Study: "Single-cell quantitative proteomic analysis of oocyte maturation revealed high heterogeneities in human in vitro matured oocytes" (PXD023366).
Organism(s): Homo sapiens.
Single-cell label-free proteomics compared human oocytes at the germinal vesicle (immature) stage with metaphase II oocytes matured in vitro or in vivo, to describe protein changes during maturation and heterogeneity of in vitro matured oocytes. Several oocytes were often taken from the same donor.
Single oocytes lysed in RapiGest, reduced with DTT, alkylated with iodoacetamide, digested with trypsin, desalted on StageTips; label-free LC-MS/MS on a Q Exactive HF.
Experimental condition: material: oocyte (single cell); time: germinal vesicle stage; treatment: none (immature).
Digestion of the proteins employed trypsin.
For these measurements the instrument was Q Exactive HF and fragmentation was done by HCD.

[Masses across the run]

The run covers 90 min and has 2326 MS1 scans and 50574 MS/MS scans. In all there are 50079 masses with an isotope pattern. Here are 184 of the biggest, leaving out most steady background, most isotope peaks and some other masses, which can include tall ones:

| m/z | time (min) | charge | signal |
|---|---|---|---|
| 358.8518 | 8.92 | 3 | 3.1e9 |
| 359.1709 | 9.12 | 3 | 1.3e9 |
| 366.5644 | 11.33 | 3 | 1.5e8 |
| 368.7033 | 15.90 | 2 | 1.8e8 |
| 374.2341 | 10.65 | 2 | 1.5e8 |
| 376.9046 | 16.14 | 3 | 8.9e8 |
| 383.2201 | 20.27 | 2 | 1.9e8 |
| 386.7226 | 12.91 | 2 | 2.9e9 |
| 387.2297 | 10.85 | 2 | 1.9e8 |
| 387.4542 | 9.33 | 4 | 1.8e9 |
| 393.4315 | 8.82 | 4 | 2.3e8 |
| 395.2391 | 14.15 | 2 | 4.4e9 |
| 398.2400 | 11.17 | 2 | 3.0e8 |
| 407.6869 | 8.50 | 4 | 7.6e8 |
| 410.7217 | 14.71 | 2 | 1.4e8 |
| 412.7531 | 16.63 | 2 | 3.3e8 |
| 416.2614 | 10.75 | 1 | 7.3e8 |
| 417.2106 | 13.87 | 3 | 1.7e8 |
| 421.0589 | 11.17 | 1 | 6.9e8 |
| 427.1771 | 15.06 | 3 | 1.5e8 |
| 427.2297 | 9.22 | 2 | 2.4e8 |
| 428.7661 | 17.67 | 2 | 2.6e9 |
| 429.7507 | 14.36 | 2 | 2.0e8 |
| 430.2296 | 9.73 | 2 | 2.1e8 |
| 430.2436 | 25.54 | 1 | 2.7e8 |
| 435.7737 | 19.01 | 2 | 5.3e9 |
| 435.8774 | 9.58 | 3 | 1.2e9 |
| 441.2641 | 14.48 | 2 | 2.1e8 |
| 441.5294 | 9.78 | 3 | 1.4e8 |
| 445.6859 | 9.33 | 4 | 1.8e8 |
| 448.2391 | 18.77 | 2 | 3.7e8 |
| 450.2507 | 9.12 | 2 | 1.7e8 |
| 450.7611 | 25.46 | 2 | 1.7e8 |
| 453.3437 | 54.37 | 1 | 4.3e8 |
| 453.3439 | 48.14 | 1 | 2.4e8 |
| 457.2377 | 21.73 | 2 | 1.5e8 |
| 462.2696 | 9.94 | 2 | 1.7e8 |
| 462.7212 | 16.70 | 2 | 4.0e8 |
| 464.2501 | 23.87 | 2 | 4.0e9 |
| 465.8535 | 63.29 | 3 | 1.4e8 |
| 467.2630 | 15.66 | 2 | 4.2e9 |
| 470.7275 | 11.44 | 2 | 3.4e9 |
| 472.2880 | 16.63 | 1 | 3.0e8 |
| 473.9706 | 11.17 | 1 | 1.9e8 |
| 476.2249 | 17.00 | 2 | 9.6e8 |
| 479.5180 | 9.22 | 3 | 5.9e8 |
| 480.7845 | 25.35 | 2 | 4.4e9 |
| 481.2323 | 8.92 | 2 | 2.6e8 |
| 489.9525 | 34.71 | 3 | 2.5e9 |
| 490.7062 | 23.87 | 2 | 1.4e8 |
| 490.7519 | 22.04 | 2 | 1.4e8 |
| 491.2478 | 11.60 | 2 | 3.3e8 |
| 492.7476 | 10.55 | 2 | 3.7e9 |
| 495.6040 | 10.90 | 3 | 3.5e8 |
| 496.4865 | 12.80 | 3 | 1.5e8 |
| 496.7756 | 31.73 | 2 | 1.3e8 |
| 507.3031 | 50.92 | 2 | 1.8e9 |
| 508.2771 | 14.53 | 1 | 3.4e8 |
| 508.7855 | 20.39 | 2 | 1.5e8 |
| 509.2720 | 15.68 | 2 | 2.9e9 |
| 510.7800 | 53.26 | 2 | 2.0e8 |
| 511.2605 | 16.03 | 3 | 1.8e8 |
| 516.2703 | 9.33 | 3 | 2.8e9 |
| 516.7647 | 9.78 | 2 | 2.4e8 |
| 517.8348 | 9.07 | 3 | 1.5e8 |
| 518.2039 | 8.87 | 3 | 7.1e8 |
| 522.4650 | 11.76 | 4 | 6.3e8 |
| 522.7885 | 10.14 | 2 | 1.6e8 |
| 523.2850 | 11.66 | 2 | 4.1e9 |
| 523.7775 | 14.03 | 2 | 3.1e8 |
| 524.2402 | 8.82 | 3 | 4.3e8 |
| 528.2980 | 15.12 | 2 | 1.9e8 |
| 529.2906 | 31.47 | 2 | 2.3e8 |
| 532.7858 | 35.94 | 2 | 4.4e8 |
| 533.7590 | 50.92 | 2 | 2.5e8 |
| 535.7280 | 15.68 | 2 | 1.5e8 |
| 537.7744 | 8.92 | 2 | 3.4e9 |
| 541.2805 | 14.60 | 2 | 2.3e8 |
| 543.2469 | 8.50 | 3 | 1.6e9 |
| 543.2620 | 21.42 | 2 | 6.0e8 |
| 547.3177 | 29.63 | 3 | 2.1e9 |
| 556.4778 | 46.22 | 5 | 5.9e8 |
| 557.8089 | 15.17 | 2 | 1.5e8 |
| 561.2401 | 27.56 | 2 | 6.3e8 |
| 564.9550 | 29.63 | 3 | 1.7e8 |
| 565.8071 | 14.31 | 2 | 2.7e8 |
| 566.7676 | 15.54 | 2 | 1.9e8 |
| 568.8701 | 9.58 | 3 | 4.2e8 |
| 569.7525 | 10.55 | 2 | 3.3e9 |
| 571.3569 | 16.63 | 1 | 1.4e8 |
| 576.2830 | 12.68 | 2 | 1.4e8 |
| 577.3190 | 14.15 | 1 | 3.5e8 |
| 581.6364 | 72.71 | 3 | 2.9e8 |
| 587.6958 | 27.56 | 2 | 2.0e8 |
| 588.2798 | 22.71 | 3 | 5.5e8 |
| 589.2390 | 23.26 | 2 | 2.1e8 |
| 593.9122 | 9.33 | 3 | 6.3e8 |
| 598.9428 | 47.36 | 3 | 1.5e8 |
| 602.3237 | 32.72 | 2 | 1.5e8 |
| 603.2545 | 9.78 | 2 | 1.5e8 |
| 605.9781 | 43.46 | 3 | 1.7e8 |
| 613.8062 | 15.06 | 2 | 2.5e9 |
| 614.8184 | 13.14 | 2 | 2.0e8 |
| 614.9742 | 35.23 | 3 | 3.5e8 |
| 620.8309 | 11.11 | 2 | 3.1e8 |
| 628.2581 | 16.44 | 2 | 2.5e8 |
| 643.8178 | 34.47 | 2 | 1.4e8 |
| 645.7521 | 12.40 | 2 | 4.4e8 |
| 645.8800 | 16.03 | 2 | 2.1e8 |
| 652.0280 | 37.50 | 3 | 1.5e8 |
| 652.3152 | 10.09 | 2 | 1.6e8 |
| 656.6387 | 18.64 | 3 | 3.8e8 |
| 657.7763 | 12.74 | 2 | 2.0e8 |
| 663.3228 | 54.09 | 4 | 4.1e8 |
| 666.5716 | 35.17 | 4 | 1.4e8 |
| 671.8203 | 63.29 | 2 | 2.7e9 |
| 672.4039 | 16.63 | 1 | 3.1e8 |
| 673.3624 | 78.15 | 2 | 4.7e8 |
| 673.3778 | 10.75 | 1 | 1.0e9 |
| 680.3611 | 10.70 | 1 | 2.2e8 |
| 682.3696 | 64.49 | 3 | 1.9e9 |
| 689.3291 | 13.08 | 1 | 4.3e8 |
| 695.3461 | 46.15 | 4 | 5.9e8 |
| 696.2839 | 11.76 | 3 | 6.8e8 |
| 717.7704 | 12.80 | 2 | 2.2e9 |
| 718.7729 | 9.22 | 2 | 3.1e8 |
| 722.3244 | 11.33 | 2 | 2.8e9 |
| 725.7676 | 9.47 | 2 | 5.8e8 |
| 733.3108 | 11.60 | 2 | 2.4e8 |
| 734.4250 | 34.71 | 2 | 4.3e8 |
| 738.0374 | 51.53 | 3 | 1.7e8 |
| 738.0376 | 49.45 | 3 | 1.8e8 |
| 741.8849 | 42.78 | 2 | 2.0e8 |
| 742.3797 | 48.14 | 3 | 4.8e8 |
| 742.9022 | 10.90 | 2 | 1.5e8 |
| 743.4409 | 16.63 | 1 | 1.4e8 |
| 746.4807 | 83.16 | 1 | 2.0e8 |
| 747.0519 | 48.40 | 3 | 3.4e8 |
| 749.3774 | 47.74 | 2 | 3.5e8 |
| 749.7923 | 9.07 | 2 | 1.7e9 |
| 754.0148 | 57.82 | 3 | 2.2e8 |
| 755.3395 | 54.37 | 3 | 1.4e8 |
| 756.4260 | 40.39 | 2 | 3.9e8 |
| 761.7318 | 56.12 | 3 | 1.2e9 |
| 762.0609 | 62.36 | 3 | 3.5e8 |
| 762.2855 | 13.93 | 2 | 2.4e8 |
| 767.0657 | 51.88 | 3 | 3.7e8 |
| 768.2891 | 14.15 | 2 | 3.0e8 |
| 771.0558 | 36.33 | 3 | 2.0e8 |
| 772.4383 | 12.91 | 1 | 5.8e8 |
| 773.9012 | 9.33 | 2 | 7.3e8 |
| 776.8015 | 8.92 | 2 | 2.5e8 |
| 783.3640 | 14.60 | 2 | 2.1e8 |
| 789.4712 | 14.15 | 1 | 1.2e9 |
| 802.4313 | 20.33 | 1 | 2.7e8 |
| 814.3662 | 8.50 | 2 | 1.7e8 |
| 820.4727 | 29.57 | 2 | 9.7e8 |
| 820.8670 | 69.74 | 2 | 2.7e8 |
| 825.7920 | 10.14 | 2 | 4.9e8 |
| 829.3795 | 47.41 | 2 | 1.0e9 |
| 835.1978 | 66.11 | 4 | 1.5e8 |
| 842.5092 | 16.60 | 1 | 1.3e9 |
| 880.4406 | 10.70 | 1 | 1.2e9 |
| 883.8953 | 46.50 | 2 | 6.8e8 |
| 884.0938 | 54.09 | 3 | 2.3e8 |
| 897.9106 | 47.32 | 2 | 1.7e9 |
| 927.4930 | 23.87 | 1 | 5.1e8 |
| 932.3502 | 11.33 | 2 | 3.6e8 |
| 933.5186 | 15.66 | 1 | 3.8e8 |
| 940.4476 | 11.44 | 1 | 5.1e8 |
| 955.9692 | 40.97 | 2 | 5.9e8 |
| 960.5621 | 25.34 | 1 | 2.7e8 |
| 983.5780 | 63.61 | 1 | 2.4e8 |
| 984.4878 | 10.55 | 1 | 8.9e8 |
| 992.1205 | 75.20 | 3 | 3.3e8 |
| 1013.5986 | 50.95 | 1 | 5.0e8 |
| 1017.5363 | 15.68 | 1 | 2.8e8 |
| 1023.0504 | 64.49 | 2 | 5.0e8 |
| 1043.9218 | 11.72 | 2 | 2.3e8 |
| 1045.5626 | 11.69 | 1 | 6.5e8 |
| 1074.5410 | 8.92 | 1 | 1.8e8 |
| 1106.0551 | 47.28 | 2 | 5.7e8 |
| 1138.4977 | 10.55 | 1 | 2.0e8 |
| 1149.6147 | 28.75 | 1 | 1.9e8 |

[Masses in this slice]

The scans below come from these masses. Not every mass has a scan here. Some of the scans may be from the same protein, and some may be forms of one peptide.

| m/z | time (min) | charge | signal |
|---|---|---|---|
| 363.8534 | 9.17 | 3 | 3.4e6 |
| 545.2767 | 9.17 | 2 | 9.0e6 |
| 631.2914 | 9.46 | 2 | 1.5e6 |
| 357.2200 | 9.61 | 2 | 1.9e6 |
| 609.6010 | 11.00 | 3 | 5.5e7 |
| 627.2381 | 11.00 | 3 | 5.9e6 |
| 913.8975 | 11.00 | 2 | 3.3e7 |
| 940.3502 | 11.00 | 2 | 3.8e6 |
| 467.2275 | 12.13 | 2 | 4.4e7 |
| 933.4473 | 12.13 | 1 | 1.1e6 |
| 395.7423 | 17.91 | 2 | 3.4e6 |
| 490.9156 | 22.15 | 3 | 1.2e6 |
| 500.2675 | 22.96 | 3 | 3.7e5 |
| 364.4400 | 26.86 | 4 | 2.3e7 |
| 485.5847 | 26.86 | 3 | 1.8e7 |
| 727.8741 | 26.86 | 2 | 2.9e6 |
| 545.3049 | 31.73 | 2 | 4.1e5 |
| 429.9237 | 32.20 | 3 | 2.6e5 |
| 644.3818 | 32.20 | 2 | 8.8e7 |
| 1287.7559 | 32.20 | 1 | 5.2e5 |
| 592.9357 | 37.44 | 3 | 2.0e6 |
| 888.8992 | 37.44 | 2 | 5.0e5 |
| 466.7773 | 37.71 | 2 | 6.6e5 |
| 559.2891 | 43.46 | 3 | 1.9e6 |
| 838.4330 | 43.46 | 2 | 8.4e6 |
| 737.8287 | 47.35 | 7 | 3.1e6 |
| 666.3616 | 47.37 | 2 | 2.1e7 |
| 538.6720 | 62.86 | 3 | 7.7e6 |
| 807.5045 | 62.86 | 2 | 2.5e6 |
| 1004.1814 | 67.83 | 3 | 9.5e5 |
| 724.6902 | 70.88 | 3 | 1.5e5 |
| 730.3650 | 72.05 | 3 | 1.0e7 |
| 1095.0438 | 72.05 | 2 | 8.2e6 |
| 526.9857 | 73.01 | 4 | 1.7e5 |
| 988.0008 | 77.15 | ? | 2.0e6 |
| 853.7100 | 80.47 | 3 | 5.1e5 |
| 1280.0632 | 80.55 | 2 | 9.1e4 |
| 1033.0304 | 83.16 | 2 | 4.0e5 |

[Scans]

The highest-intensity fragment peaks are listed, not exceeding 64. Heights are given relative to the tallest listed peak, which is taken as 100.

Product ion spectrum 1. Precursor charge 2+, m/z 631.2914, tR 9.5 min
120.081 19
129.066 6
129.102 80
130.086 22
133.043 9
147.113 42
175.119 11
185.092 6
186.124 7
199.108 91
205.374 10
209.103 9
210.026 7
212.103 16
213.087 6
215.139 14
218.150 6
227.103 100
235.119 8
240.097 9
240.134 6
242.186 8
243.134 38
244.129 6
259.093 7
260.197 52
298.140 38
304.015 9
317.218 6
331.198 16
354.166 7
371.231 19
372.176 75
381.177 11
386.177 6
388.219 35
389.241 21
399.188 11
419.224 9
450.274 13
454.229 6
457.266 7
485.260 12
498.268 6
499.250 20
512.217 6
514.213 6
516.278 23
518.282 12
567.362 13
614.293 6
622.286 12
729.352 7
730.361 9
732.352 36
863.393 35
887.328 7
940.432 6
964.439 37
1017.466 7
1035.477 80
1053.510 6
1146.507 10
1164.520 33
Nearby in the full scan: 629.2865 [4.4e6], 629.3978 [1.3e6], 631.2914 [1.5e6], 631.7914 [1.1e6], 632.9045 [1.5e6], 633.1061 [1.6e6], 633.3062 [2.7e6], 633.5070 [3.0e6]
Top candidate: PEATMTDQGPSK
Estimated confidence: 99%
Could also be: none
Protein: NACHT, LRR and PYD domains-containing protein 5 (NLRP5, P59047)
Annotated peaks:
129.10 → y1-H2O
130.09 → y1-NH3
147.11 → y1
185.09 → internal-PS
199.11 → a2
227.10 → b2
298.14 → b3
331.20 → y3
381.18 → b4-H2O
388.22 → y4
399.19 → b4
498.27 → y5-H2O
499.25 → y5-NH3
512.22 → b5-H2O
516.28 → y5
622.29 → precursor-H2O(2+)
732.35 → y7
863.39 → y8
964.44 → y9
1017.47 → y10-H2O
1035.48 → y10
1146.51 → y11-H2O
1164.52 → y11

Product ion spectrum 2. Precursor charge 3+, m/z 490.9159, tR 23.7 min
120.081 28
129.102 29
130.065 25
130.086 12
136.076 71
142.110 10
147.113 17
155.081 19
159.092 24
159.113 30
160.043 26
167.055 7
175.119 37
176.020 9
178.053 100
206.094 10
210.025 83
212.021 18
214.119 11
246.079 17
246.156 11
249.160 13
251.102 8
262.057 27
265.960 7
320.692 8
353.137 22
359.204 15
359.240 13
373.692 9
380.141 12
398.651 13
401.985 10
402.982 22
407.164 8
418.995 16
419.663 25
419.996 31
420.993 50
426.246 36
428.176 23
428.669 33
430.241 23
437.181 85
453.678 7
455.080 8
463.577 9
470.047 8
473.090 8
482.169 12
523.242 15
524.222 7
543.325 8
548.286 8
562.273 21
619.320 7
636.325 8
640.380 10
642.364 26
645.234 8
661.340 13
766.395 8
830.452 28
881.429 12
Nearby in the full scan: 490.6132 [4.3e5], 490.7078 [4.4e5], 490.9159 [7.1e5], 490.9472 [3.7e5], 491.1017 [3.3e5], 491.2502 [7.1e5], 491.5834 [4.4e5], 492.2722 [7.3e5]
Top candidate: QAGFHIHSLWM[Oxidation]K
Estimated confidence: 60%
Could also be: none
Protein: NACHT, LRR and PYD domains-containing protein 5 (NLRP5, P59047), if the peptide is right
Annotated peaks:
120.08 → Imm-F
129.10 → y1-H2O
130.09 → y1-NH3
147.11 → y1
159.09 → Imm-W
523.24 → b5-H2O
524.22 → b5-NH3
636.33 → y10(2+)

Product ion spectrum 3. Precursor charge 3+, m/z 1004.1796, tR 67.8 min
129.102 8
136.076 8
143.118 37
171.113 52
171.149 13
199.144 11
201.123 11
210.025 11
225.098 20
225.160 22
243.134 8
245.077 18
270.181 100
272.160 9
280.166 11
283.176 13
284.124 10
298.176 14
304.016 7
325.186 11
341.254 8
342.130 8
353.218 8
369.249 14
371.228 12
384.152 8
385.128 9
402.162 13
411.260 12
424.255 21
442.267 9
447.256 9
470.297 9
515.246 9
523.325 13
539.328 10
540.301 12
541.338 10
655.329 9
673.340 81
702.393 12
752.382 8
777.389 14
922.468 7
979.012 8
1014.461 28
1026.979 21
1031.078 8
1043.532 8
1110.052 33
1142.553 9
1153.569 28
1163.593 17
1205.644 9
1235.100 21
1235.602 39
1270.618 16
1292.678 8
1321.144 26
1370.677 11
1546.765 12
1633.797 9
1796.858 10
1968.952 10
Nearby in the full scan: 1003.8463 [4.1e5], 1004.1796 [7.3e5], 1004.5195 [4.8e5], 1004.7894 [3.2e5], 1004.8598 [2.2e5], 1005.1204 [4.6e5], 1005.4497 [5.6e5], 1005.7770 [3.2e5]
Top candidate: SLGSLTIAEPAMIAEC[Carbamidomethyl]KTRTEVFEISR picked at isotope +1
Estimated confidence: 40%
Could also be: KYDLESASAILPSSAIEDPDLGSLGKM[Oxidation]GK picked at isotope +2, 5%
The fragments do not clearly separate these candidates.
Annotated peaks for the leading candidate:
201.12 → b2
1153.57 → b12-H2O

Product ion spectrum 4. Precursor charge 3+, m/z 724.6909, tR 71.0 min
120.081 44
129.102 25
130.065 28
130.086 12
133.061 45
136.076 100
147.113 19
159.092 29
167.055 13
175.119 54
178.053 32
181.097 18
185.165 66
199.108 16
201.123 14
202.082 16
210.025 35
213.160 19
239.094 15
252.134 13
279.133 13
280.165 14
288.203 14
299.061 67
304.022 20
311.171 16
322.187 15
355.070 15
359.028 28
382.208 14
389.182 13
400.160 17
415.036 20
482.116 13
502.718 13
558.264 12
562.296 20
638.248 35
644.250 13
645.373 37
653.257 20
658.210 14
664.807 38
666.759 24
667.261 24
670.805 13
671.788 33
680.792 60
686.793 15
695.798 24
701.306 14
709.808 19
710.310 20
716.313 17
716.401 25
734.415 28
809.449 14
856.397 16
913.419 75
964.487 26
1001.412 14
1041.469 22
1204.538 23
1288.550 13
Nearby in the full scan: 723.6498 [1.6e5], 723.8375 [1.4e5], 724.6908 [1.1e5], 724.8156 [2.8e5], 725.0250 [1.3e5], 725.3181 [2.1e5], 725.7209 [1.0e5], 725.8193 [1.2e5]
Top candidate: SNGWILPTVYQGMYNATTR
Estimated confidence: 90%
Could also be: none
Protein: Aflatoxin B1 aldehyde reductase member 2 (AKR7A2, O43488)
Annotated peaks:
136.08 → Imm-Y
159.09 → Imm-W
175.12 → y1
202.08 → b2
558.26 → b5
562.30 → y5
856.40 → y7
913.42 → y8
1041.47 → y9
1204.54 → y10

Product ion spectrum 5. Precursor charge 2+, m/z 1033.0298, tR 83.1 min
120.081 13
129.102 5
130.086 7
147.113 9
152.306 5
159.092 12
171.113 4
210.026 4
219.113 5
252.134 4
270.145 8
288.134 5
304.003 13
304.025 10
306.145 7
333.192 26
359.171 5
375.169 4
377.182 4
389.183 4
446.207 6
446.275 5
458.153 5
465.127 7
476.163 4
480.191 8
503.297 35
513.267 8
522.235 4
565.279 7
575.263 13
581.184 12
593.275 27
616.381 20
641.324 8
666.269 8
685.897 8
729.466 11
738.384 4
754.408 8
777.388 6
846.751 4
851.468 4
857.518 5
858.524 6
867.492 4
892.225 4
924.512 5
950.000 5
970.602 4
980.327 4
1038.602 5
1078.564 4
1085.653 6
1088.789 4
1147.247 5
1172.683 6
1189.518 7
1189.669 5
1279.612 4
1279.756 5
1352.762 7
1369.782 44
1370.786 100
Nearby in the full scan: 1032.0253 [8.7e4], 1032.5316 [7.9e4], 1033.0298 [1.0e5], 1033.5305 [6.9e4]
Top candidate: LCSAFACPTSNLQIIGLWK
Estimated confidence: 99%
Could also be: none
Protein: NACHT, LRR and PYD domains-containing protein 5 (NLRP5, P59047)
Annotated peaks:
120.08 → Imm-F
129.10 → y1-H2O
130.09 → y1-NH3
147.11 → y1
159.09 → Imm-W
171.11 → internal-IG
219.11 → internal-AF
288.13 → internal-SAF-H2O
306.15 → internal-SAF
333.19 → y2
375.17 → b4
377.18 → internal-SAFA
446.28 → y3
503.30 → y4
513.27 → internal-PTSNL
522.24 → b5
565.28 → a6
575.26 → b6-H2O
593.28 → b6
616.38 → y5
641.32 → internal-PTSNLQ
729.47 → y6
857.52 → y7
970.60 → y8
1352.76 → y12-NH3
1369.78 → y12

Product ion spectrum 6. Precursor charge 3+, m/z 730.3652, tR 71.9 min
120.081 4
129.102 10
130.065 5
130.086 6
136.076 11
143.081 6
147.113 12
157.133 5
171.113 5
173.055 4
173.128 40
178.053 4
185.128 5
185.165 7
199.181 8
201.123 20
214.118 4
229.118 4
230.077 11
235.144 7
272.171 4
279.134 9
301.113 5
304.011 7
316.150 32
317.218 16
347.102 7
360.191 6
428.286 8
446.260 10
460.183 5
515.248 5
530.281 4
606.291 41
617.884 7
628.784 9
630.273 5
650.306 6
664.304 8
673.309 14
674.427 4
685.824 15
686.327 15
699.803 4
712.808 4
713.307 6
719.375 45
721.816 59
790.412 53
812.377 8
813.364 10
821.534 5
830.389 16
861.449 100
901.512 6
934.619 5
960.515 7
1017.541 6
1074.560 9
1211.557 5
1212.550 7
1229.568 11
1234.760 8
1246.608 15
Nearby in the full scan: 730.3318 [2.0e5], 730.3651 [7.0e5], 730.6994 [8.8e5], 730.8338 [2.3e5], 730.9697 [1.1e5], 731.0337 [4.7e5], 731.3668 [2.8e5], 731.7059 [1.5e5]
Top candidate: SLDLTDNALGDGGVAALC[Carbamidomethyl]EGLK
Estimated confidence: 99%
Could also be: none
Protein: NACHT, LRR and PYD domains-containing protein 5 (NLRP5, P59047)
Annotated peaks:
129.10 → y1-H2O
130.09 → y1-NH3
143.08 → internal-AA
147.11 → y1
157.13 → internal-AL-CO
171.11 → internal-LG
173.06 → internal-GD
173.13 → a2
185.13 → internal-AL
201.12 → b2
214.12 → internal-GGV
229.12 → internal-LD
230.08 → internal-DN
301.11 → internal-DNA
316.15 → b3
317.22 → y3
347.10 → internal-C[Carbamidomethyl]EG
360.19 → y6(2+)
446.26 → y4
460.18 → internal-LC[Carbamidomethyl]EG
530.28 → b5
606.29 → y5
719.38 → y6
790.41 → y7
812.38 → b8-H2O
813.36 → b8-NH3
830.39 → b8
861.45 → y8
960.52 → y9
1017.54 → y10
1074.56 → y11
1211.56 → b13-H2O
1212.55 → b13-H2O+i
1229.57 → b13
1246.61 → y13

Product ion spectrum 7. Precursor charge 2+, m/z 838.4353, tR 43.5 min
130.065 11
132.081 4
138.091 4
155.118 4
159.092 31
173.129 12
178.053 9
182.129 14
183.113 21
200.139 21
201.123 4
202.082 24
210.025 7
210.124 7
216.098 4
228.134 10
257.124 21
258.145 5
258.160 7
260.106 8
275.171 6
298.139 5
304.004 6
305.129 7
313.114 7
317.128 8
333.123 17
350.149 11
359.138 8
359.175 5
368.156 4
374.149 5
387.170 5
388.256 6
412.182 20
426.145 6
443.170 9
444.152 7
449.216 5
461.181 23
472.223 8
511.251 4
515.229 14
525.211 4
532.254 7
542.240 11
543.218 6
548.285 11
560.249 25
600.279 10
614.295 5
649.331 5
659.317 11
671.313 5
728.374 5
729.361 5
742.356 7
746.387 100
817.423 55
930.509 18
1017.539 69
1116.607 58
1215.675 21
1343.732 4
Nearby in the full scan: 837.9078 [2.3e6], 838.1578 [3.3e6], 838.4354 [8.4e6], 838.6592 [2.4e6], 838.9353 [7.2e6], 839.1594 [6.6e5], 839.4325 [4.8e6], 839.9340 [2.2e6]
Top candidate: SGGMQVVSLAPTC[Carbamidomethyl]LQK
Estimated confidence: 90%
Could also be: none
Protein: Astacin-like metalloendopeptidase (ASTL, Q6HA08)
Annotated peaks:
173.13 → internal-SL-CO
183.11 → internal-SL-H2O
200.14 → internal-QV-CO
201.12 → internal-SL
202.08 → b3
228.13 → internal-QV
258.15 → y2-NH3
260.11 → internal-MQ
275.17 → y2
305.13 → a4
317.13 → internal-GMQ
333.12 → b4
359.14 → internal-PTC[Carbamidomethyl]
359.18 → internal-MQV
374.15 → internal-GGMQ
388.26 → y3
443.17 → b5-H2O
444.15 → b5-NH3
461.18 → b5
472.22 → internal-PTC[Carbamidomethyl]L
532.25 → a6
542.24 → b6-H2O
543.22 → b6-NH3
548.29 → y4
560.25 → b6
600.28 → internal-PTC[Carbamidomethyl]LQ
649.33 → y5
659.32 → b7
728.37 → y6-H2O
729.36 → y6-NH3
746.39 → y6
817.42 → y7
930.51 → y8
1017.54 → y9
1116.61 → y10
1215.68 → y11
1343.73 → y12

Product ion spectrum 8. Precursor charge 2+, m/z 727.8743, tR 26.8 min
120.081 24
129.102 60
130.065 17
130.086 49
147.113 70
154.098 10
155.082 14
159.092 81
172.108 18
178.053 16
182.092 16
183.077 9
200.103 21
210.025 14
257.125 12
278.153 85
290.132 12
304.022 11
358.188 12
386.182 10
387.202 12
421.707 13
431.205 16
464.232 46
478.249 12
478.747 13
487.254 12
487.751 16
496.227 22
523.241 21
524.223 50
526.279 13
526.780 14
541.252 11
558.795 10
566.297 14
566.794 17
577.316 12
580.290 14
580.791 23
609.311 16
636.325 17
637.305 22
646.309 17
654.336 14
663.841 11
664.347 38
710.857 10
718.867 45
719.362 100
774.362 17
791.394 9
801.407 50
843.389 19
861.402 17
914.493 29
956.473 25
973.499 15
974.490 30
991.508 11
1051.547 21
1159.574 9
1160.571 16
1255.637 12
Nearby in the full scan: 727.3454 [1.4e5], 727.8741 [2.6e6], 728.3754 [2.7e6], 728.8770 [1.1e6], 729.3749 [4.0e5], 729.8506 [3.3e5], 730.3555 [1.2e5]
Top candidate: QAGFHIHSLWMK
Estimated confidence: 99%
Could also be: none
Protein: NACHT, LRR and PYD domains-containing protein 5 (NLRP5, P59047)
Annotated peaks:
120.08 → Imm-F
129.10 → y1-H2O
130.09 → y1-NH3
147.11 → y1
159.09 → Imm-W
172.11 → a2
182.09 → b2-H2O
183.08 → b2-NH3
200.10 → b2
257.13 → b3
278.15 → y2
386.18 → b4-H2O
387.20 → internal-SLW
431.21 → b8-NH3(2+)
464.23 → y3
487.25 → b9-H2O(2+)
523.24 → b5-H2O
524.22 → b5-NH3
526.28 → y8(2+)
526.78 → y8(2+)+i
541.25 → b5
577.32 → y4
580.29 → b10-H2O(2+)
580.79 → b10-NH3(2+)
636.33 → b6-H2O
637.31 → b6-NH3
646.31 → b11-NH3(2+)
654.34 → b6
663.84 → y11(2+)
664.35 → y5
718.87 → precursor-H2O(2+)
719.36 → precursor-NH3(2+)
774.36 → b7-NH3
791.39 → b7
801.41 → y6
861.40 → b8-NH3
914.49 → y7
973.50 → b9-H2O
974.49 → b9-NH3
991.51 → b9
1051.55 → y8
1159.57 → b10-H2O
1160.57 → b10-NH3
1255.64 → y10

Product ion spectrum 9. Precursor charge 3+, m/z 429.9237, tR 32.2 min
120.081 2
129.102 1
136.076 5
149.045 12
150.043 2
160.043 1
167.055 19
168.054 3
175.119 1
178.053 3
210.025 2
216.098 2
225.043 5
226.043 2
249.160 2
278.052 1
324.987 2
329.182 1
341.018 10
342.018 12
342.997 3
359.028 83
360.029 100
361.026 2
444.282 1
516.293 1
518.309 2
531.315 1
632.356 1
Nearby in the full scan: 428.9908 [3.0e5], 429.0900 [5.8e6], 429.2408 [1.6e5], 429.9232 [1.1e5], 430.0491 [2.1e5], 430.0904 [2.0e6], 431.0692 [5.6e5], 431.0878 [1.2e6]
Top candidate: ISQILTTSPSLK
Estimated confidence: 90%
Could also be: none
Protein: NACHT, LRR and PYD domains-containing protein 5 (NLRP5, P59047)
Annotated peaks:
129.10 → y1-H2O
329.18 → b3
444.28 → y4
531.32 → y5
632.36 → y6

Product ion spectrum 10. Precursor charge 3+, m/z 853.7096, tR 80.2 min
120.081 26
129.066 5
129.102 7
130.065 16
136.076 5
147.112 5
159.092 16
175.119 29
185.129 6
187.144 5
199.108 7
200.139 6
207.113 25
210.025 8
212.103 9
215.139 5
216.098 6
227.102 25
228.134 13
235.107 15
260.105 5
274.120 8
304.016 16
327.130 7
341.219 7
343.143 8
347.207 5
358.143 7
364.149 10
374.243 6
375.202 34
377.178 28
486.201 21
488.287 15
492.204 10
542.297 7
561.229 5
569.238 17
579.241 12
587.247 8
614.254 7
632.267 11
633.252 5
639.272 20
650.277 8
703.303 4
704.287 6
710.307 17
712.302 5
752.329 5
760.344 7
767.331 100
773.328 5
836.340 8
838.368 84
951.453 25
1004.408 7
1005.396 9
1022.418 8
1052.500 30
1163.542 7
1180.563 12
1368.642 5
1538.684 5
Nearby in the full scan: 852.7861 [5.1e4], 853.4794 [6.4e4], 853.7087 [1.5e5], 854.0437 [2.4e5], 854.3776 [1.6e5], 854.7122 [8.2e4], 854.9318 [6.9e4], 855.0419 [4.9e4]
Top candidate: SFENTAADWPEMQTLAGAFDSDR
Estimated confidence: 99%
Could also be: none
Protein: NACHT, LRR and PYD domains-containing protein 5 (NLRP5, P59047)
Annotated peaks:
120.08 → Imm-F
129.07 → internal-AG
159.09 → Imm-W
175.12 → y1
185.13 → internal-LA
187.14 → internal-TL-CO
199.11 → internal-PE-CO
207.11 → a2
215.14 → internal-TL
216.10 → internal-NT
227.10 → internal-PE
235.11 → b2
260.11 → internal-MQ
358.14 → internal-PEM
364.15 → b3
377.18 → y3
486.20 → internal-PEMQ
492.20 → y4
561.23 → b5-H2O
579.24 → b5
587.25 → internal-PEMQT
632.27 → b6-H2O
633.25 → b6-NH3
639.27 → y5
650.28 → b6
703.30 → b7-H2O
704.29 → b7-NH3
710.31 → y6
760.34 → y14-H2O(2+)
767.33 → y7
836.34 → b8
838.37 → y8
951.45 → y9
1004.41 → b9-H2O
1005.40 → b9-NH3
1022.42 → b9
1052.50 → y10
1180.56 → y11

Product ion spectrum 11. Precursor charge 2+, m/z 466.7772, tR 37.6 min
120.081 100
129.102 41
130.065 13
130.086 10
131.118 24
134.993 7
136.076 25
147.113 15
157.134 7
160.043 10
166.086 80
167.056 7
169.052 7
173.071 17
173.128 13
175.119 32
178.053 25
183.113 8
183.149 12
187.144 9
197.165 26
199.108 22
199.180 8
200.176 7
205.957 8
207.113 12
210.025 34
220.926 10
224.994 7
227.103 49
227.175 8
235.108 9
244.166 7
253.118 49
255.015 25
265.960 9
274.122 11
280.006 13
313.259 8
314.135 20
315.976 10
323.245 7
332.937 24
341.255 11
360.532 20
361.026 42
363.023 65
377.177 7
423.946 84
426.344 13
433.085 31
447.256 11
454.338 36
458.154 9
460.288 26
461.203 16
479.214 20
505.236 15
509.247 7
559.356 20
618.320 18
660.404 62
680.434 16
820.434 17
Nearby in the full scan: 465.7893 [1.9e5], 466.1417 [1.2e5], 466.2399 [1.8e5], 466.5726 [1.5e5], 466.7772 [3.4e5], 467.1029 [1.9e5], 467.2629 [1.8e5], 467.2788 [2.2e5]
Top candidate: KVLLPESF
Estimated confidence: 95%
Could also be: none
Protein: NACHT, LRR and PYD domains-containing protein 5 (NLRP5, P59047)
Annotated peaks:
120.08 → Imm-F
166.09 → y1
200.18 → a2
235.11 → y2-H2O
253.12 → y2
313.26 → a3
314.14 → internal-PES
323.25 → b3-H2O
341.26 → b3
426.34 → a4
454.34 → b4
461.20 → y4-H2O
479.21 → y4
680.43 → b6

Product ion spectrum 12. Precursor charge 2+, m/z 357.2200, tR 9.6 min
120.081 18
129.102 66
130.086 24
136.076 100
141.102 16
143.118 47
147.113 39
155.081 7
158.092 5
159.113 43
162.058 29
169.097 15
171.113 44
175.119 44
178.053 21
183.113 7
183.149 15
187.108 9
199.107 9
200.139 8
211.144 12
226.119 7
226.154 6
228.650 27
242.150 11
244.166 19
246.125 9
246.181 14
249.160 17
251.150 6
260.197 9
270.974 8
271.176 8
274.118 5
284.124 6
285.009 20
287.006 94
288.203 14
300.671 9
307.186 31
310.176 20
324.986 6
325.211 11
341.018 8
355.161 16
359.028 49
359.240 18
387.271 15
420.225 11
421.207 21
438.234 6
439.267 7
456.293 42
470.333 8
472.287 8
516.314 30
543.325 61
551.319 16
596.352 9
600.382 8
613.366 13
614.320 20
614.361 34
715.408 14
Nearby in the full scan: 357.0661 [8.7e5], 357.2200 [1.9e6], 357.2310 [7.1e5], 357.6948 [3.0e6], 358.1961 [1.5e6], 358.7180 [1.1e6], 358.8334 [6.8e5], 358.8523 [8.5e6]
Top candidate: VASPALR
Estimated confidence: 99%
Could also be: none
Protein: Importin subunit alpha-7 (KPNA6, O60684)
Annotated peaks:
143.12 → a2
158.09 → y1-NH3
171.11 → b2
175.12 → y1
228.65 → y4(2+)
271.18 → y2-NH3
288.20 → y2
359.24 → y3
439.27 → y4-NH3
456.29 → y4
543.33 → y5
596.35 → y6-H2O
614.36 → y6

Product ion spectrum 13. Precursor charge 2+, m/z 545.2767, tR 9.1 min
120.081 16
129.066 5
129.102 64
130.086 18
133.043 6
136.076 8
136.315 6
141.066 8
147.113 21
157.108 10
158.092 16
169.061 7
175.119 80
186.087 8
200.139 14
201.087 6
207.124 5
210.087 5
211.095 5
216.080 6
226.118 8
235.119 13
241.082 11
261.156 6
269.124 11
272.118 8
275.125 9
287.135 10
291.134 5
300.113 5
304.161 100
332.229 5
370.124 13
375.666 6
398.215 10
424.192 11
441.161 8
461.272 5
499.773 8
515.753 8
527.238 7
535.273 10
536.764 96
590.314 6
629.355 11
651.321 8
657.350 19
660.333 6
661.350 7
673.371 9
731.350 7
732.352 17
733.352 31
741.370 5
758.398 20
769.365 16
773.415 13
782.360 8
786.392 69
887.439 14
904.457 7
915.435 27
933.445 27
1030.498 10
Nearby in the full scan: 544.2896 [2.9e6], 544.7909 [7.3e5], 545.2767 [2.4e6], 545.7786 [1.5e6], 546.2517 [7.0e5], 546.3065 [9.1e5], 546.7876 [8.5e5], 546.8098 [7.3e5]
Top candidate: RC[Carbamidomethyl]LNLEER
Estimated confidence: 99%
Could also be: none
Protein: NACHT, LRR and PYD domains-containing protein 5 (NLRP5, P59047)
Annotated peaks:
133.04 → Imm-C(cam)
157.11 → y1-H2O
158.09 → y1-NH3
175.12 → y1
287.14 → y2-NH3
300.11 → b2-NH3
304.16 → y2
527.24 → b4-NH3
536.76 → precursor-NH3(2+)
629.36 → a5
657.35 → b5
660.33 → y5
758.40 → a6
769.37 → b6-NH3
773.42 → y6
786.39 → b6
887.44 → a7
915.44 → b7
933.45 → y7

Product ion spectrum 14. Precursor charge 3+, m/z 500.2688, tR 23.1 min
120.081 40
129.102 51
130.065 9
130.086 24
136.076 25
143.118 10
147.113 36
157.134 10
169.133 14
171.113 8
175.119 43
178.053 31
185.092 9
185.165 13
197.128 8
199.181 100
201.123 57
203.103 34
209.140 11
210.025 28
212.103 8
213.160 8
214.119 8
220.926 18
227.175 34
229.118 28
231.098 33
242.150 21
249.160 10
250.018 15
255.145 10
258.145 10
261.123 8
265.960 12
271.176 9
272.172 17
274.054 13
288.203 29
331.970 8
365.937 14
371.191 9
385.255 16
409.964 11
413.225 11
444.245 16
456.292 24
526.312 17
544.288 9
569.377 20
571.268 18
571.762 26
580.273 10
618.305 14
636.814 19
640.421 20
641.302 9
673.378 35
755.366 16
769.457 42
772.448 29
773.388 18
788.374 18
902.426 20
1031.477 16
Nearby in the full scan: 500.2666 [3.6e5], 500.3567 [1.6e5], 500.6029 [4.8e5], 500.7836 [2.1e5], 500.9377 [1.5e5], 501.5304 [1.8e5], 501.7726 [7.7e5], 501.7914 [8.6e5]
Top candidate: LLIQEFHSSPAEK
Estimated confidence: 99%
Could also be: none
Protein: Transmembrane protein 143 (TMEM143, Q96AN5)
Annotated peaks:
120.08 → Imm-F
129.10 → y1-H2O
130.09 → y1-NH3
147.11 → y1
199.18 → a2
227.18 → b2
258.15 → y2-H2O
371.19 → internal-IQE
444.25 → y4
571.27 → y10-H2O(2+)
571.76 → y10-NH3(2+)
580.27 → y10(2+)
618.31 → y6
636.81 → y11(2+)
755.37 → y7
1031.48 → y9
Probably mixed in: TEEALALPR (2+), giving y1 175.12, b2 231.10, y2 272.17, y3 385.26, y4 456.29, y5 569.38, y7 769.46

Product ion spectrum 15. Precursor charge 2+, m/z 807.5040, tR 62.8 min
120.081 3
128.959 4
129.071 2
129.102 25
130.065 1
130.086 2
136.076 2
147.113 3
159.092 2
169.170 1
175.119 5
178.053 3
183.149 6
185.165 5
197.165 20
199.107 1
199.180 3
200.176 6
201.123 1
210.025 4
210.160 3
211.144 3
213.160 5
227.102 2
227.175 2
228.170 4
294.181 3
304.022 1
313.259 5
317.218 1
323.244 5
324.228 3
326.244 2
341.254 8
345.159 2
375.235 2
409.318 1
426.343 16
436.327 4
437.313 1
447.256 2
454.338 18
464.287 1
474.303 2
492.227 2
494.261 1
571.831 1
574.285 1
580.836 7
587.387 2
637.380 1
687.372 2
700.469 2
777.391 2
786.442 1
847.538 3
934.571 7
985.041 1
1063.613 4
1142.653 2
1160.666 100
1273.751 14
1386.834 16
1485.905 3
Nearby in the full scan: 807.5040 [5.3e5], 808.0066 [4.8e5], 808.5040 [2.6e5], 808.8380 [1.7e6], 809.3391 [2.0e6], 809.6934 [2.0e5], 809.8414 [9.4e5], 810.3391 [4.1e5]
Relative to scan 11, this peptide measures about 681.45 Da heavier. Recurring here: scan 11's b3 and b4. Moved by the same mass: that scan's y1 to 847.54 (y7 here), y2 to 934.57 (y8 here), y4 to 1160.67 (y10 here).
Top candidate: KVLLPESFLIVTVR
Estimated confidence: 99%
Could also be: none
Protein: NACHT, LRR and PYD domains-containing protein 5 (NLRP5, P59047)
Annotated peaks:
120.08 → Imm-F
175.12 → y1
185.17 → internal-VL-CO
199.11 → internal-PE-CO
199.18 → internal-LL-CO
200.18 → a2
201.12 → internal-VT
210.16 → b2-H2O
211.14 → b2-NH3
213.16 → internal-VL
227.10 → internal-PE
227.18 → internal-LL
228.17 → b2
313.26 → a3
323.24 → b3-H2O
324.23 → b3-NH3
326.24 → internal-VLL
341.25 → b3
375.24 → y3
426.34 → a4
436.33 → b4-H2O
437.31 → b4-NH3
454.34 → b4
474.30 → y4
571.83 → y10-H2O(2+)
574.29 → internal-PESFL
580.84 → y10(2+)
587.39 → y5
637.38 → y11(2+)
687.37 → internal-PESFLI
700.47 → y6
847.54 → y7
934.57 → y8
1063.61 → y9
1142.65 → y10-H2O
1160.67 → y10
1273.75 → y11
1386.83 → y12
1485.91 → y13

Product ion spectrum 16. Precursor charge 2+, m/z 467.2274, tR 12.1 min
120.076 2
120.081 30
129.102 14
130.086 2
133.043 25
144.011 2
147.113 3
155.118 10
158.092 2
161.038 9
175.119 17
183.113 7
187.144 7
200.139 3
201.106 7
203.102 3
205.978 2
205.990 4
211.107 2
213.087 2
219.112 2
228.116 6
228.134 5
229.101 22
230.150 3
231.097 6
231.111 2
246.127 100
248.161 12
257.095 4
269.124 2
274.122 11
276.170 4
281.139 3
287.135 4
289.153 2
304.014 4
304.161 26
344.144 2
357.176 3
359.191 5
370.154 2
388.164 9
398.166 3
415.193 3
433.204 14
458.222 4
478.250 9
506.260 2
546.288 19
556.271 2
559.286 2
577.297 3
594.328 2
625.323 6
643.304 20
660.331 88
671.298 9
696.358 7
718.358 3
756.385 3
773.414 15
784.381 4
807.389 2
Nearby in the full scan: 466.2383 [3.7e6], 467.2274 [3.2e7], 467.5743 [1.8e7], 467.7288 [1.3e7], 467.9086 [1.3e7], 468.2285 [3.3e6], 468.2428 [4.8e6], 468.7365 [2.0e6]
Compared with scan 13, the neutral mass is about 156.10 Da lighter. Recurring here: scan 13's y1, y2, y5 and y6.
Top candidate: C[Carbamidomethyl]LNLEER
Estimated confidence: 99%
Could also be: none
Protein: NACHT, LRR and PYD domains-containing protein 5 (NLRP5, P59047)
Annotated peaks:
133.04 → a1
158.09 → y1-NH3
175.12 → y1
200.14 → internal-LN-CO
228.13 → internal-LN
246.13 → a2
274.12 → b2
287.14 → y2-NH3
304.16 → y2
357.18 → internal-NLE
370.15 → b3-H2O
388.16 → b3
415.19 → y3-H2O
433.20 → y3
458.22 → precursor-H2O(2+)
546.29 → y4
643.30 → y5-NH3
660.33 → y5
756.39 → y6-NH3
773.41 → y6
Probably mixed in: FKTEAQAFTETK (3+), giving y1 147.11, y2 248.16, b2 276.17, y4 478.25, b4 506.26, b5 577.30, y5 625.32, y6 696.36

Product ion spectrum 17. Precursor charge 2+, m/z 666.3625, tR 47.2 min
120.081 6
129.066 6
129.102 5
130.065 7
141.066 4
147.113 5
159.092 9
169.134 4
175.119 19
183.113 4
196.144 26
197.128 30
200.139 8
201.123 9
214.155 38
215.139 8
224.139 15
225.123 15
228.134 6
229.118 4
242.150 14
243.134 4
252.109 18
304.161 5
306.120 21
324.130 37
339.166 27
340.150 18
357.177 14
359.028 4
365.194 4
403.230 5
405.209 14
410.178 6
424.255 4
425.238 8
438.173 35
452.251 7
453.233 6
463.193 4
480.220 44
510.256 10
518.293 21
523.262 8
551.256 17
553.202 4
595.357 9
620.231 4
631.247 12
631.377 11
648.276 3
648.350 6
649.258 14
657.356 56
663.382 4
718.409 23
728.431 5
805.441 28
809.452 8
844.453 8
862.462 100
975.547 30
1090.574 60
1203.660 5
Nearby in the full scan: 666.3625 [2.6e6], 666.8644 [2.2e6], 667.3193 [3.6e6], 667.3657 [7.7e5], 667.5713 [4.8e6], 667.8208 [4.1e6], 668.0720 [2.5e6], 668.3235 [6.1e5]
Top candidate: QLDLGSSILTER
Estimated confidence: 99%
Could also be: none
Protein: NACHT, LRR and PYD domains-containing protein 5 (NLRP5, P59047)
Annotated peaks:
175.12 → y1
183.11 → internal-SI-H2O
197.13 → internal-LT-H2O
201.12 → internal-SI
214.16 → a2
215.14 → internal-LT
224.14 → b2-H2O
225.12 → b2-NH3
229.12 → internal-LD
242.15 → b2
304.16 → y2
339.17 → b3-H2O
340.15 → b3-NH3
357.18 → b3
405.21 → y3
452.25 → b4-H2O
453.23 → b4-NH3
510.26 → b5-NH3
518.29 → y4
631.38 → y5
657.36 → precursor-H2O(2+)
718.41 → y6
805.44 → y7
844.45 → y8-H2O
862.46 → y8
975.55 → y9
1090.57 → y10
1203.66 → y11

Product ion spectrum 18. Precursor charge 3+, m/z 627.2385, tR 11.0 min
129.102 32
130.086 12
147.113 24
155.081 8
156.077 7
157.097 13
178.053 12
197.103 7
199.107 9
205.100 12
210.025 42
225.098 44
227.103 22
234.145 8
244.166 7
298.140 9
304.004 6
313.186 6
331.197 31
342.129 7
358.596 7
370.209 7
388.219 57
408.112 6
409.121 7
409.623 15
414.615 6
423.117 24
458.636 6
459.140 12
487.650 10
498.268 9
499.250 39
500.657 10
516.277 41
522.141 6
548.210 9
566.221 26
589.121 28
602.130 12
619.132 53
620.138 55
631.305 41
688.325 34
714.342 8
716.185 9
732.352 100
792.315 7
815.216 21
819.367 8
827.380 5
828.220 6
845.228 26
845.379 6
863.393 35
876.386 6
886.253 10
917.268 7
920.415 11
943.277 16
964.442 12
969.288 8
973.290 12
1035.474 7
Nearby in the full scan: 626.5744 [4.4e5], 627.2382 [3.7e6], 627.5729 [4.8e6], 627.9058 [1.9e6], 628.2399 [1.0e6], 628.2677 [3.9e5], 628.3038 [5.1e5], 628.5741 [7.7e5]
Compared with scan 1, this peptide measures about 618.13 Da heavier. Shared peaks include scan 1's y1, y3, y4, y5, y7, y8, y9 and y10. Shifted by that mass: scan 1's b2 to 845.23 (b7 here).
Top candidate: HSPEDPEATMTDQGPSK + an iron(III) ion in place of three protons (+52.911 Da) (site open)
Estimated confidence: 90%
Could also be: none
Protein: NACHT, LRR and PYD domains-containing protein 5 (NLRP5, P59047)
Annotated peaks:
129.10 → y1-H2O
130.09 → y1-NH3
147.11 → y1
155.08 → internal-GP
157.10 → y3-H2O(2+)
197.10 → a2
199.11 → internal-PE-CO
225.10 → b2
227.10 → internal-PE
234.15 → y2
298.14 → internal-PEA
313.19 → y3-H2O
331.20 → y3
358.60 → b6(2+)
370.21 → y4-H2O
388.22 → y4
423.12 → b7(2+)
458.64 → b8(2+)
498.27 → y5-H2O
499.25 → y5-NH3
516.28 → y5
619.13 → b5
631.31 → y6
714.34 → y7-H2O
716.19 → b6
732.35 → y7
845.23 → b7
845.38 → y8-H2O
863.39 → y8
964.44 → y9
1035.47 → y10

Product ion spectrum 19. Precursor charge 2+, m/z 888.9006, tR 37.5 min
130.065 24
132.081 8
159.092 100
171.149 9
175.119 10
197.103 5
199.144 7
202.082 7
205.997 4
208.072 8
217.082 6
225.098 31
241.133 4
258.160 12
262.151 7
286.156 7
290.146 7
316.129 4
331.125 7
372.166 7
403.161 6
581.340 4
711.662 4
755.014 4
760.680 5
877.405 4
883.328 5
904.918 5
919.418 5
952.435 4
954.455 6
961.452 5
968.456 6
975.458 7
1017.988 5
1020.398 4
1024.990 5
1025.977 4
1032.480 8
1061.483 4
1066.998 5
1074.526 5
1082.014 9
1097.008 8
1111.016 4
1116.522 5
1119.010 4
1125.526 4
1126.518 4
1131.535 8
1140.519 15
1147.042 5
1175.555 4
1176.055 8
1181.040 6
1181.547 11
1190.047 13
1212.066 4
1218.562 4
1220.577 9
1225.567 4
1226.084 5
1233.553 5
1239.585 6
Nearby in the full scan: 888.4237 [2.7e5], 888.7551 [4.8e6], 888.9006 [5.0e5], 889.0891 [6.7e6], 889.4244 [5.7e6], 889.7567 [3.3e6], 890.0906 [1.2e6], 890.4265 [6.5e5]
Top candidate: VVIDGSWHSFDEDDR
Estimated confidence: 90%
Could also be: none
Protein: NACHT, LRR and PYD domains-containing protein 5 (NLRP5, P59047)
Annotated peaks:
159.09 → Imm-W
171.15 → a2
175.12 → y1
199.14 → b2
290.15 → y2
372.17 → internal-HSF
1020.40 → y8
1225.57 → b11-H2O

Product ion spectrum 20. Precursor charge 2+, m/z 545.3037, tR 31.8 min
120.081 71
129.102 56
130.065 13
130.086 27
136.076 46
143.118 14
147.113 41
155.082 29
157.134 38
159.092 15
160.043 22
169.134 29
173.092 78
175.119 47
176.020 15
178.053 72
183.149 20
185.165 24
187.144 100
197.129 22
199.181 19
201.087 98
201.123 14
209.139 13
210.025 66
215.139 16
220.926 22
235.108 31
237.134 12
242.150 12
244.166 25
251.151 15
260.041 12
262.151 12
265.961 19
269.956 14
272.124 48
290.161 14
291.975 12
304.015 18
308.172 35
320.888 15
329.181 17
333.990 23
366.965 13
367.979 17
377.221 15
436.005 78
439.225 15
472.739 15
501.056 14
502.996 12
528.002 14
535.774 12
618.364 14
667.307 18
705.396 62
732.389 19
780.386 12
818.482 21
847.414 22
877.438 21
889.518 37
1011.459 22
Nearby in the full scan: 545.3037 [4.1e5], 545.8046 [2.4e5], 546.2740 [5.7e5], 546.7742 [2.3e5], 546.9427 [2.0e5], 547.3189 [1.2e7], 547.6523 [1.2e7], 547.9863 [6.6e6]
Top candidate: AEAISLQMVK
Estimated confidence: 99%
Could also be: none
Protein: TBC1 domain family member 15 (TBC1D15, Q8TC07)
Annotated peaks:
129.10 → y1-H2O
130.09 → y1-NH3
147.11 → y1
173.09 → a2
201.09 → b2
272.12 → b3
329.18 → internal-SLQ
377.22 → y3
618.36 → y5
705.40 → y6
818.48 → y7
889.52 → y8

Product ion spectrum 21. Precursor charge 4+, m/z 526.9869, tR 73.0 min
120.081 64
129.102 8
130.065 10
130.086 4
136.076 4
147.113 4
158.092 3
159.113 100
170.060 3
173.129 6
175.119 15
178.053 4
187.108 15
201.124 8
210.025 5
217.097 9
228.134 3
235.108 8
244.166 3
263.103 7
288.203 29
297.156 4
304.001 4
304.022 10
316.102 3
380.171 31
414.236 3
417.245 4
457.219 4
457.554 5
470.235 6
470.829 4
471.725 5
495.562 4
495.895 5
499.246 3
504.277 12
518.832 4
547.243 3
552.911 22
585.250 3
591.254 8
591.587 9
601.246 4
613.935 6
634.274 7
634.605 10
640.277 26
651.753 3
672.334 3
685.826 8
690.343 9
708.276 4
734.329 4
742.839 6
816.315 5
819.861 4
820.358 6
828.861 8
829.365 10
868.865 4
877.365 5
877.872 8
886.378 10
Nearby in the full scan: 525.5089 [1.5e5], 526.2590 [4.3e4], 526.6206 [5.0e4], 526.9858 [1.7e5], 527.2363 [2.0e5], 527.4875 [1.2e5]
Top candidate: SVFDGDDLMVQGLGESELR and a potassium ion in place of a proton (+37.956 Da), position not fixed by the fragments
Estimated confidence: 90%
Could also be: none
Protein: NACHT, LRR and PYD domains-containing protein 5 (NLRP5, P59047)
Annotated peaks:
120.08 → Imm-F
158.09 → y1-NH3
159.11 → a2
175.12 → y1
187.11 → b2
228.13 → internal-VQ
235.11 → internal-FD-CO
263.10 → internal-FD
288.20 → y2
417.25 → y3
504.28 → y4
672.33 → y6-H2O
690.34 → y6
734.33 → y13-NH3(2+)
742.84 → y13(2+)
819.86 → y15-H2O(2+)
820.36 → y15-NH3(2+)
828.86 → y15(2+)
829.37 → y15(2+)+i
877.37 → y16-H2O(2+)
877.87 → y16-NH3(2+)
886.38 → y16(2+)

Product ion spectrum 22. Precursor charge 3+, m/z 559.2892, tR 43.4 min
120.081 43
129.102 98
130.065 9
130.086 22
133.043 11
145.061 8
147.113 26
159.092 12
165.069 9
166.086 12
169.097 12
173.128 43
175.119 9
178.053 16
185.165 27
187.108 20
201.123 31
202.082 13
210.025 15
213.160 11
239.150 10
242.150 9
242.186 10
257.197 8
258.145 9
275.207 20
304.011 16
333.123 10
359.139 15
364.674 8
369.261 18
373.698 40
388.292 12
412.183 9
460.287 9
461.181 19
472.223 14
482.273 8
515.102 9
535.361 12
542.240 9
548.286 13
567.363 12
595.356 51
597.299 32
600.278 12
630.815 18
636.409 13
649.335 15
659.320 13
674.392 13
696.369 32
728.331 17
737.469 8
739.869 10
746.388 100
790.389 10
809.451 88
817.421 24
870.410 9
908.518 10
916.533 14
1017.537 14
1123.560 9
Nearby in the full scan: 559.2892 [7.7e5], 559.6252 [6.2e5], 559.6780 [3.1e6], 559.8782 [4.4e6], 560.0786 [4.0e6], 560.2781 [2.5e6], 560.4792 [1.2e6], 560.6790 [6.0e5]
The same neutral mass as scan 7, at another charge and at about the same time. Shared peaks include that scan's b4, b5, b7, y4, y5, y6, y7 and y9.
Top candidate: SGGMQVVSLAPTC[Carbamidomethyl]LQK
Estimated confidence: 99%
Could also be: none
Protein: Astacin-like metalloendopeptidase (ASTL, Q6HA08)
Annotated peaks:
129.10 → y1-H2O
130.09 → y1-NH3
133.04 → Imm-C(cam)
145.06 → b2
147.11 → y1
202.08 → b3
258.15 → y2-NH3
333.12 → b4
359.14 → internal-PTC[Carbamidomethyl]
373.70 → y6(2+)
461.18 → b5
472.22 → internal-PTC[Carbamidomethyl]L
542.24 → b6-H2O
548.29 → y4
600.28 → internal-PTC[Carbamidomethyl]LQ
649.34 → y5
659.32 → b7
746.39 → y6
817.42 → y7
1017.54 → y9
Probably mixed in: LVRPEVDVM[Oxidation]C[Carbamidomethyl]TAFHDNEETFLKK (5+), giving b2 213.16, y2 275.21, b3 369.26, y3 388.29, y4 535.36, b5 595.36, y5 636.41, b7 809.45, b8 908.52, y9 1123.56

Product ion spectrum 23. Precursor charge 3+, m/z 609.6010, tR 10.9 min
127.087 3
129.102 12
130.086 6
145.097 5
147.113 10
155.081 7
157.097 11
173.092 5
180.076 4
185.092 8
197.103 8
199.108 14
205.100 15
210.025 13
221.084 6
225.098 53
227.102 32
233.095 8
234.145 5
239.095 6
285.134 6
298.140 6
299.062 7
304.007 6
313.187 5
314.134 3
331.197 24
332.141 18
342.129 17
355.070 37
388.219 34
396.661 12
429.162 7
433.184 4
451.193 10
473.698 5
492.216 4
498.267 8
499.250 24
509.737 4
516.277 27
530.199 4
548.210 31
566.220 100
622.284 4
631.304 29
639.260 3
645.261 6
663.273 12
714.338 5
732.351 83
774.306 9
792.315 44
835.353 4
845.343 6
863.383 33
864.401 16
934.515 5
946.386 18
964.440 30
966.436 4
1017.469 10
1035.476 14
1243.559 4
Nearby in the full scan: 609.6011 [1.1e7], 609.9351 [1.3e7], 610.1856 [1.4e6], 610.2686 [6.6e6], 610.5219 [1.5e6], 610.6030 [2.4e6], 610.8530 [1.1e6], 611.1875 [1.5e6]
Against scan 18, the neutral mass is about 52.91 Da lighter. The peaks in common include scan 18's y2, y3, y4, y5, y6, y7, y9 and y10. Shifted by that mass, divided by the ion's charge: that scan's b5 to 566.22, b6 to 663.27, b6(2+) to 332.14, b7 to 792.32, b7(2+) to 396.66.
Top candidate: HSPEDPEATMTDQGPSK
Estimated confidence: 99%
Could also be: none
Protein: NACHT, LRR and PYD domains-containing protein 5 (NLRP5, P59047)
Annotated peaks:
127.09 → internal-GP-CO
129.10 → y1-H2O
130.09 → y1-NH3
145.10 → internal-AT-CO
147.11 → y1
155.08 → internal-GP
157.10 → y3-H2O(2+)
173.09 → internal-AT
185.09 → internal-SP
197.10 → a2
199.11 → internal-PE-CO
205.10 → internal-TM-CO
225.10 → b2
227.10 → internal-PE
233.10 → internal-TM
234.15 → y2
298.14 → internal-PEA
313.19 → y3-H2O
314.13 → internal-SPE
331.20 → y3
332.14 → b6(2+)
342.13 → internal-PED
388.22 → y4
396.66 → b7(2+)
429.16 → internal-SPED
433.18 → b4-H2O
451.19 → b4
473.70 → b9-H2O(2+)
498.27 → y5-H2O
499.25 → y5-NH3
516.28 → y5
548.21 → b5-H2O
566.22 → b5
622.28 → y12-H2O(2+)
631.30 → y6
639.26 → internal-PEDPEA
645.26 → b6-H2O
663.27 → b6
714.34 → y7-H2O
732.35 → y7
774.31 → b7-H2O
792.32 → b7
845.34 → b8-H2O
946.39 → b9-H2O
964.44 → y9
1017.47 → y10-H2O
1035.48 → y10
1243.56 → y12-H2O

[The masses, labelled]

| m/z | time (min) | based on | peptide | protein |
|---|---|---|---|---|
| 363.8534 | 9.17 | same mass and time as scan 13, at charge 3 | RC[Carbamidomethyl]LNLEER | NLRP5 |
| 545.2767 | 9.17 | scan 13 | RC[Carbamidomethyl]LNLEER | NLRP5 |
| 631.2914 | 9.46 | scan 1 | PEATMTDQGPSK | NLRP5 |
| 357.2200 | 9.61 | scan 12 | VASPALR | KPNA6 |
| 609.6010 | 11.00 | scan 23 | HSPEDPEATMTDQGPSK | NLRP5 |
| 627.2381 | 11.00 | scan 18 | HSPEDPEATMTDQGPSK plus an iron(III) ion in place of three protons (+52.911 Da), site not determined | NLRP5 |
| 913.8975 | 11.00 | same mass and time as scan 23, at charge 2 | HSPEDPEATMTDQGPSK | NLRP5 |
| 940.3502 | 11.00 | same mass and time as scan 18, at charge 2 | HSPEDPEATMTDQGPSK and an iron(III) ion in place of three protons (+52.911 Da), position not fixed by the fragments | NLRP5 |
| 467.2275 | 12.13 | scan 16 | C[Carbamidomethyl]LNLEER | NLRP5 |
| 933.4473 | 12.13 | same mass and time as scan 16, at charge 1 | C[Carbamidomethyl]LNLEER | NLRP5 |
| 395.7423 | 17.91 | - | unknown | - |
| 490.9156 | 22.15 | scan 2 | QAGFHIHSLWM[Oxidation]K (uncertain) | NLRP5, if the peptide is right |
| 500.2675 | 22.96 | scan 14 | LLIQEFHSSPAEK | TMEM143 |
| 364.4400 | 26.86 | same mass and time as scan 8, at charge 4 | QAGFHIHSLWMK | NLRP5 |
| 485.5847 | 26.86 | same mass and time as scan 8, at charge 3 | QAGFHIHSLWMK | NLRP5 |
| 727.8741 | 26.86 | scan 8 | QAGFHIHSLWMK | NLRP5 |
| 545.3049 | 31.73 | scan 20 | AEAISLQMVK | TBC1D15 |
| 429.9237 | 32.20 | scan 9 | ISQILTTSPSLK | NLRP5 |
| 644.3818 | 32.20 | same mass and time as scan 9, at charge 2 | ISQILTTSPSLK | NLRP5 |
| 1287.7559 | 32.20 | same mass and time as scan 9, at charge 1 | ISQILTTSPSLK | NLRP5 |
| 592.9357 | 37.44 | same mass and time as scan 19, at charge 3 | VVIDGSWHSFDEDDR | NLRP5 |
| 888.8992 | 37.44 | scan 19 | VVIDGSWHSFDEDDR | NLRP5 |
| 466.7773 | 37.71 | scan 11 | KVLLPESF | NLRP5 |
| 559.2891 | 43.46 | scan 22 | SGGMQVVSLAPTC[Carbamidomethyl]LQK | ASTL |
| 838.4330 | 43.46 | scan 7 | SGGMQVVSLAPTC[Carbamidomethyl]LQK | ASTL |
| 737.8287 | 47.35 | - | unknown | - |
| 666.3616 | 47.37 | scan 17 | QLDLGSSILTER | NLRP5 |
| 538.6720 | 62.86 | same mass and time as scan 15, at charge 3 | KVLLPESFLIVTVR | NLRP5 |
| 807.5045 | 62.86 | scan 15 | KVLLPESFLIVTVR | NLRP5 |
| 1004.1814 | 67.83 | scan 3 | SLGSLTIAEPAMIAEC[Carbamidomethyl]KTRTEVFEISR picked at isotope +1 (only a guess) | - |
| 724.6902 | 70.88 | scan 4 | SNGWILPTVYQGMYNATTR | AKR7A2 |
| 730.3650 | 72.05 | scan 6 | SLDLTDNALGDGGVAALC[Carbamidomethyl]EGLK | NLRP5 |
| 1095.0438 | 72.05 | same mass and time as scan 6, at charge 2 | SLDLTDNALGDGGVAALC[Carbamidomethyl]EGLK | NLRP5 |
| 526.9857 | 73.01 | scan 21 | SVFDGDDLMVQGLGESELR plus a potassium ion in place of a proton (+37.956 Da), site not determined | NLRP5 |
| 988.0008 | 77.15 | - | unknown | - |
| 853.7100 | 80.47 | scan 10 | SFENTAADWPEMQTLAGAFDSDR | NLRP5 |
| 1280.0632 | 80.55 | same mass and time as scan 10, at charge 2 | SFENTAADWPEMQTLAGAFDSDR | NLRP5 |
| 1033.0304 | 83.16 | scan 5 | LCSAFACPTSNLQIIGLWK | NLRP5 |

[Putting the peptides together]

- Scans 1, 5, 6, 8, 9, 10, 11, 13, 15, 16, 17, 18, 19, 21 and 23: 14 peptides of NACHT, LRR and PYD domains-containing protein 5 (NLRP5, P59047). These scans cover residues 149-165, 252-274, 397-410, 518-525, 544-562, 623-634, 785-796, 886-897, 1069-1090, 1142-1160 and 1181-1195 of its 1200 residues. Scan 2 may belong here too.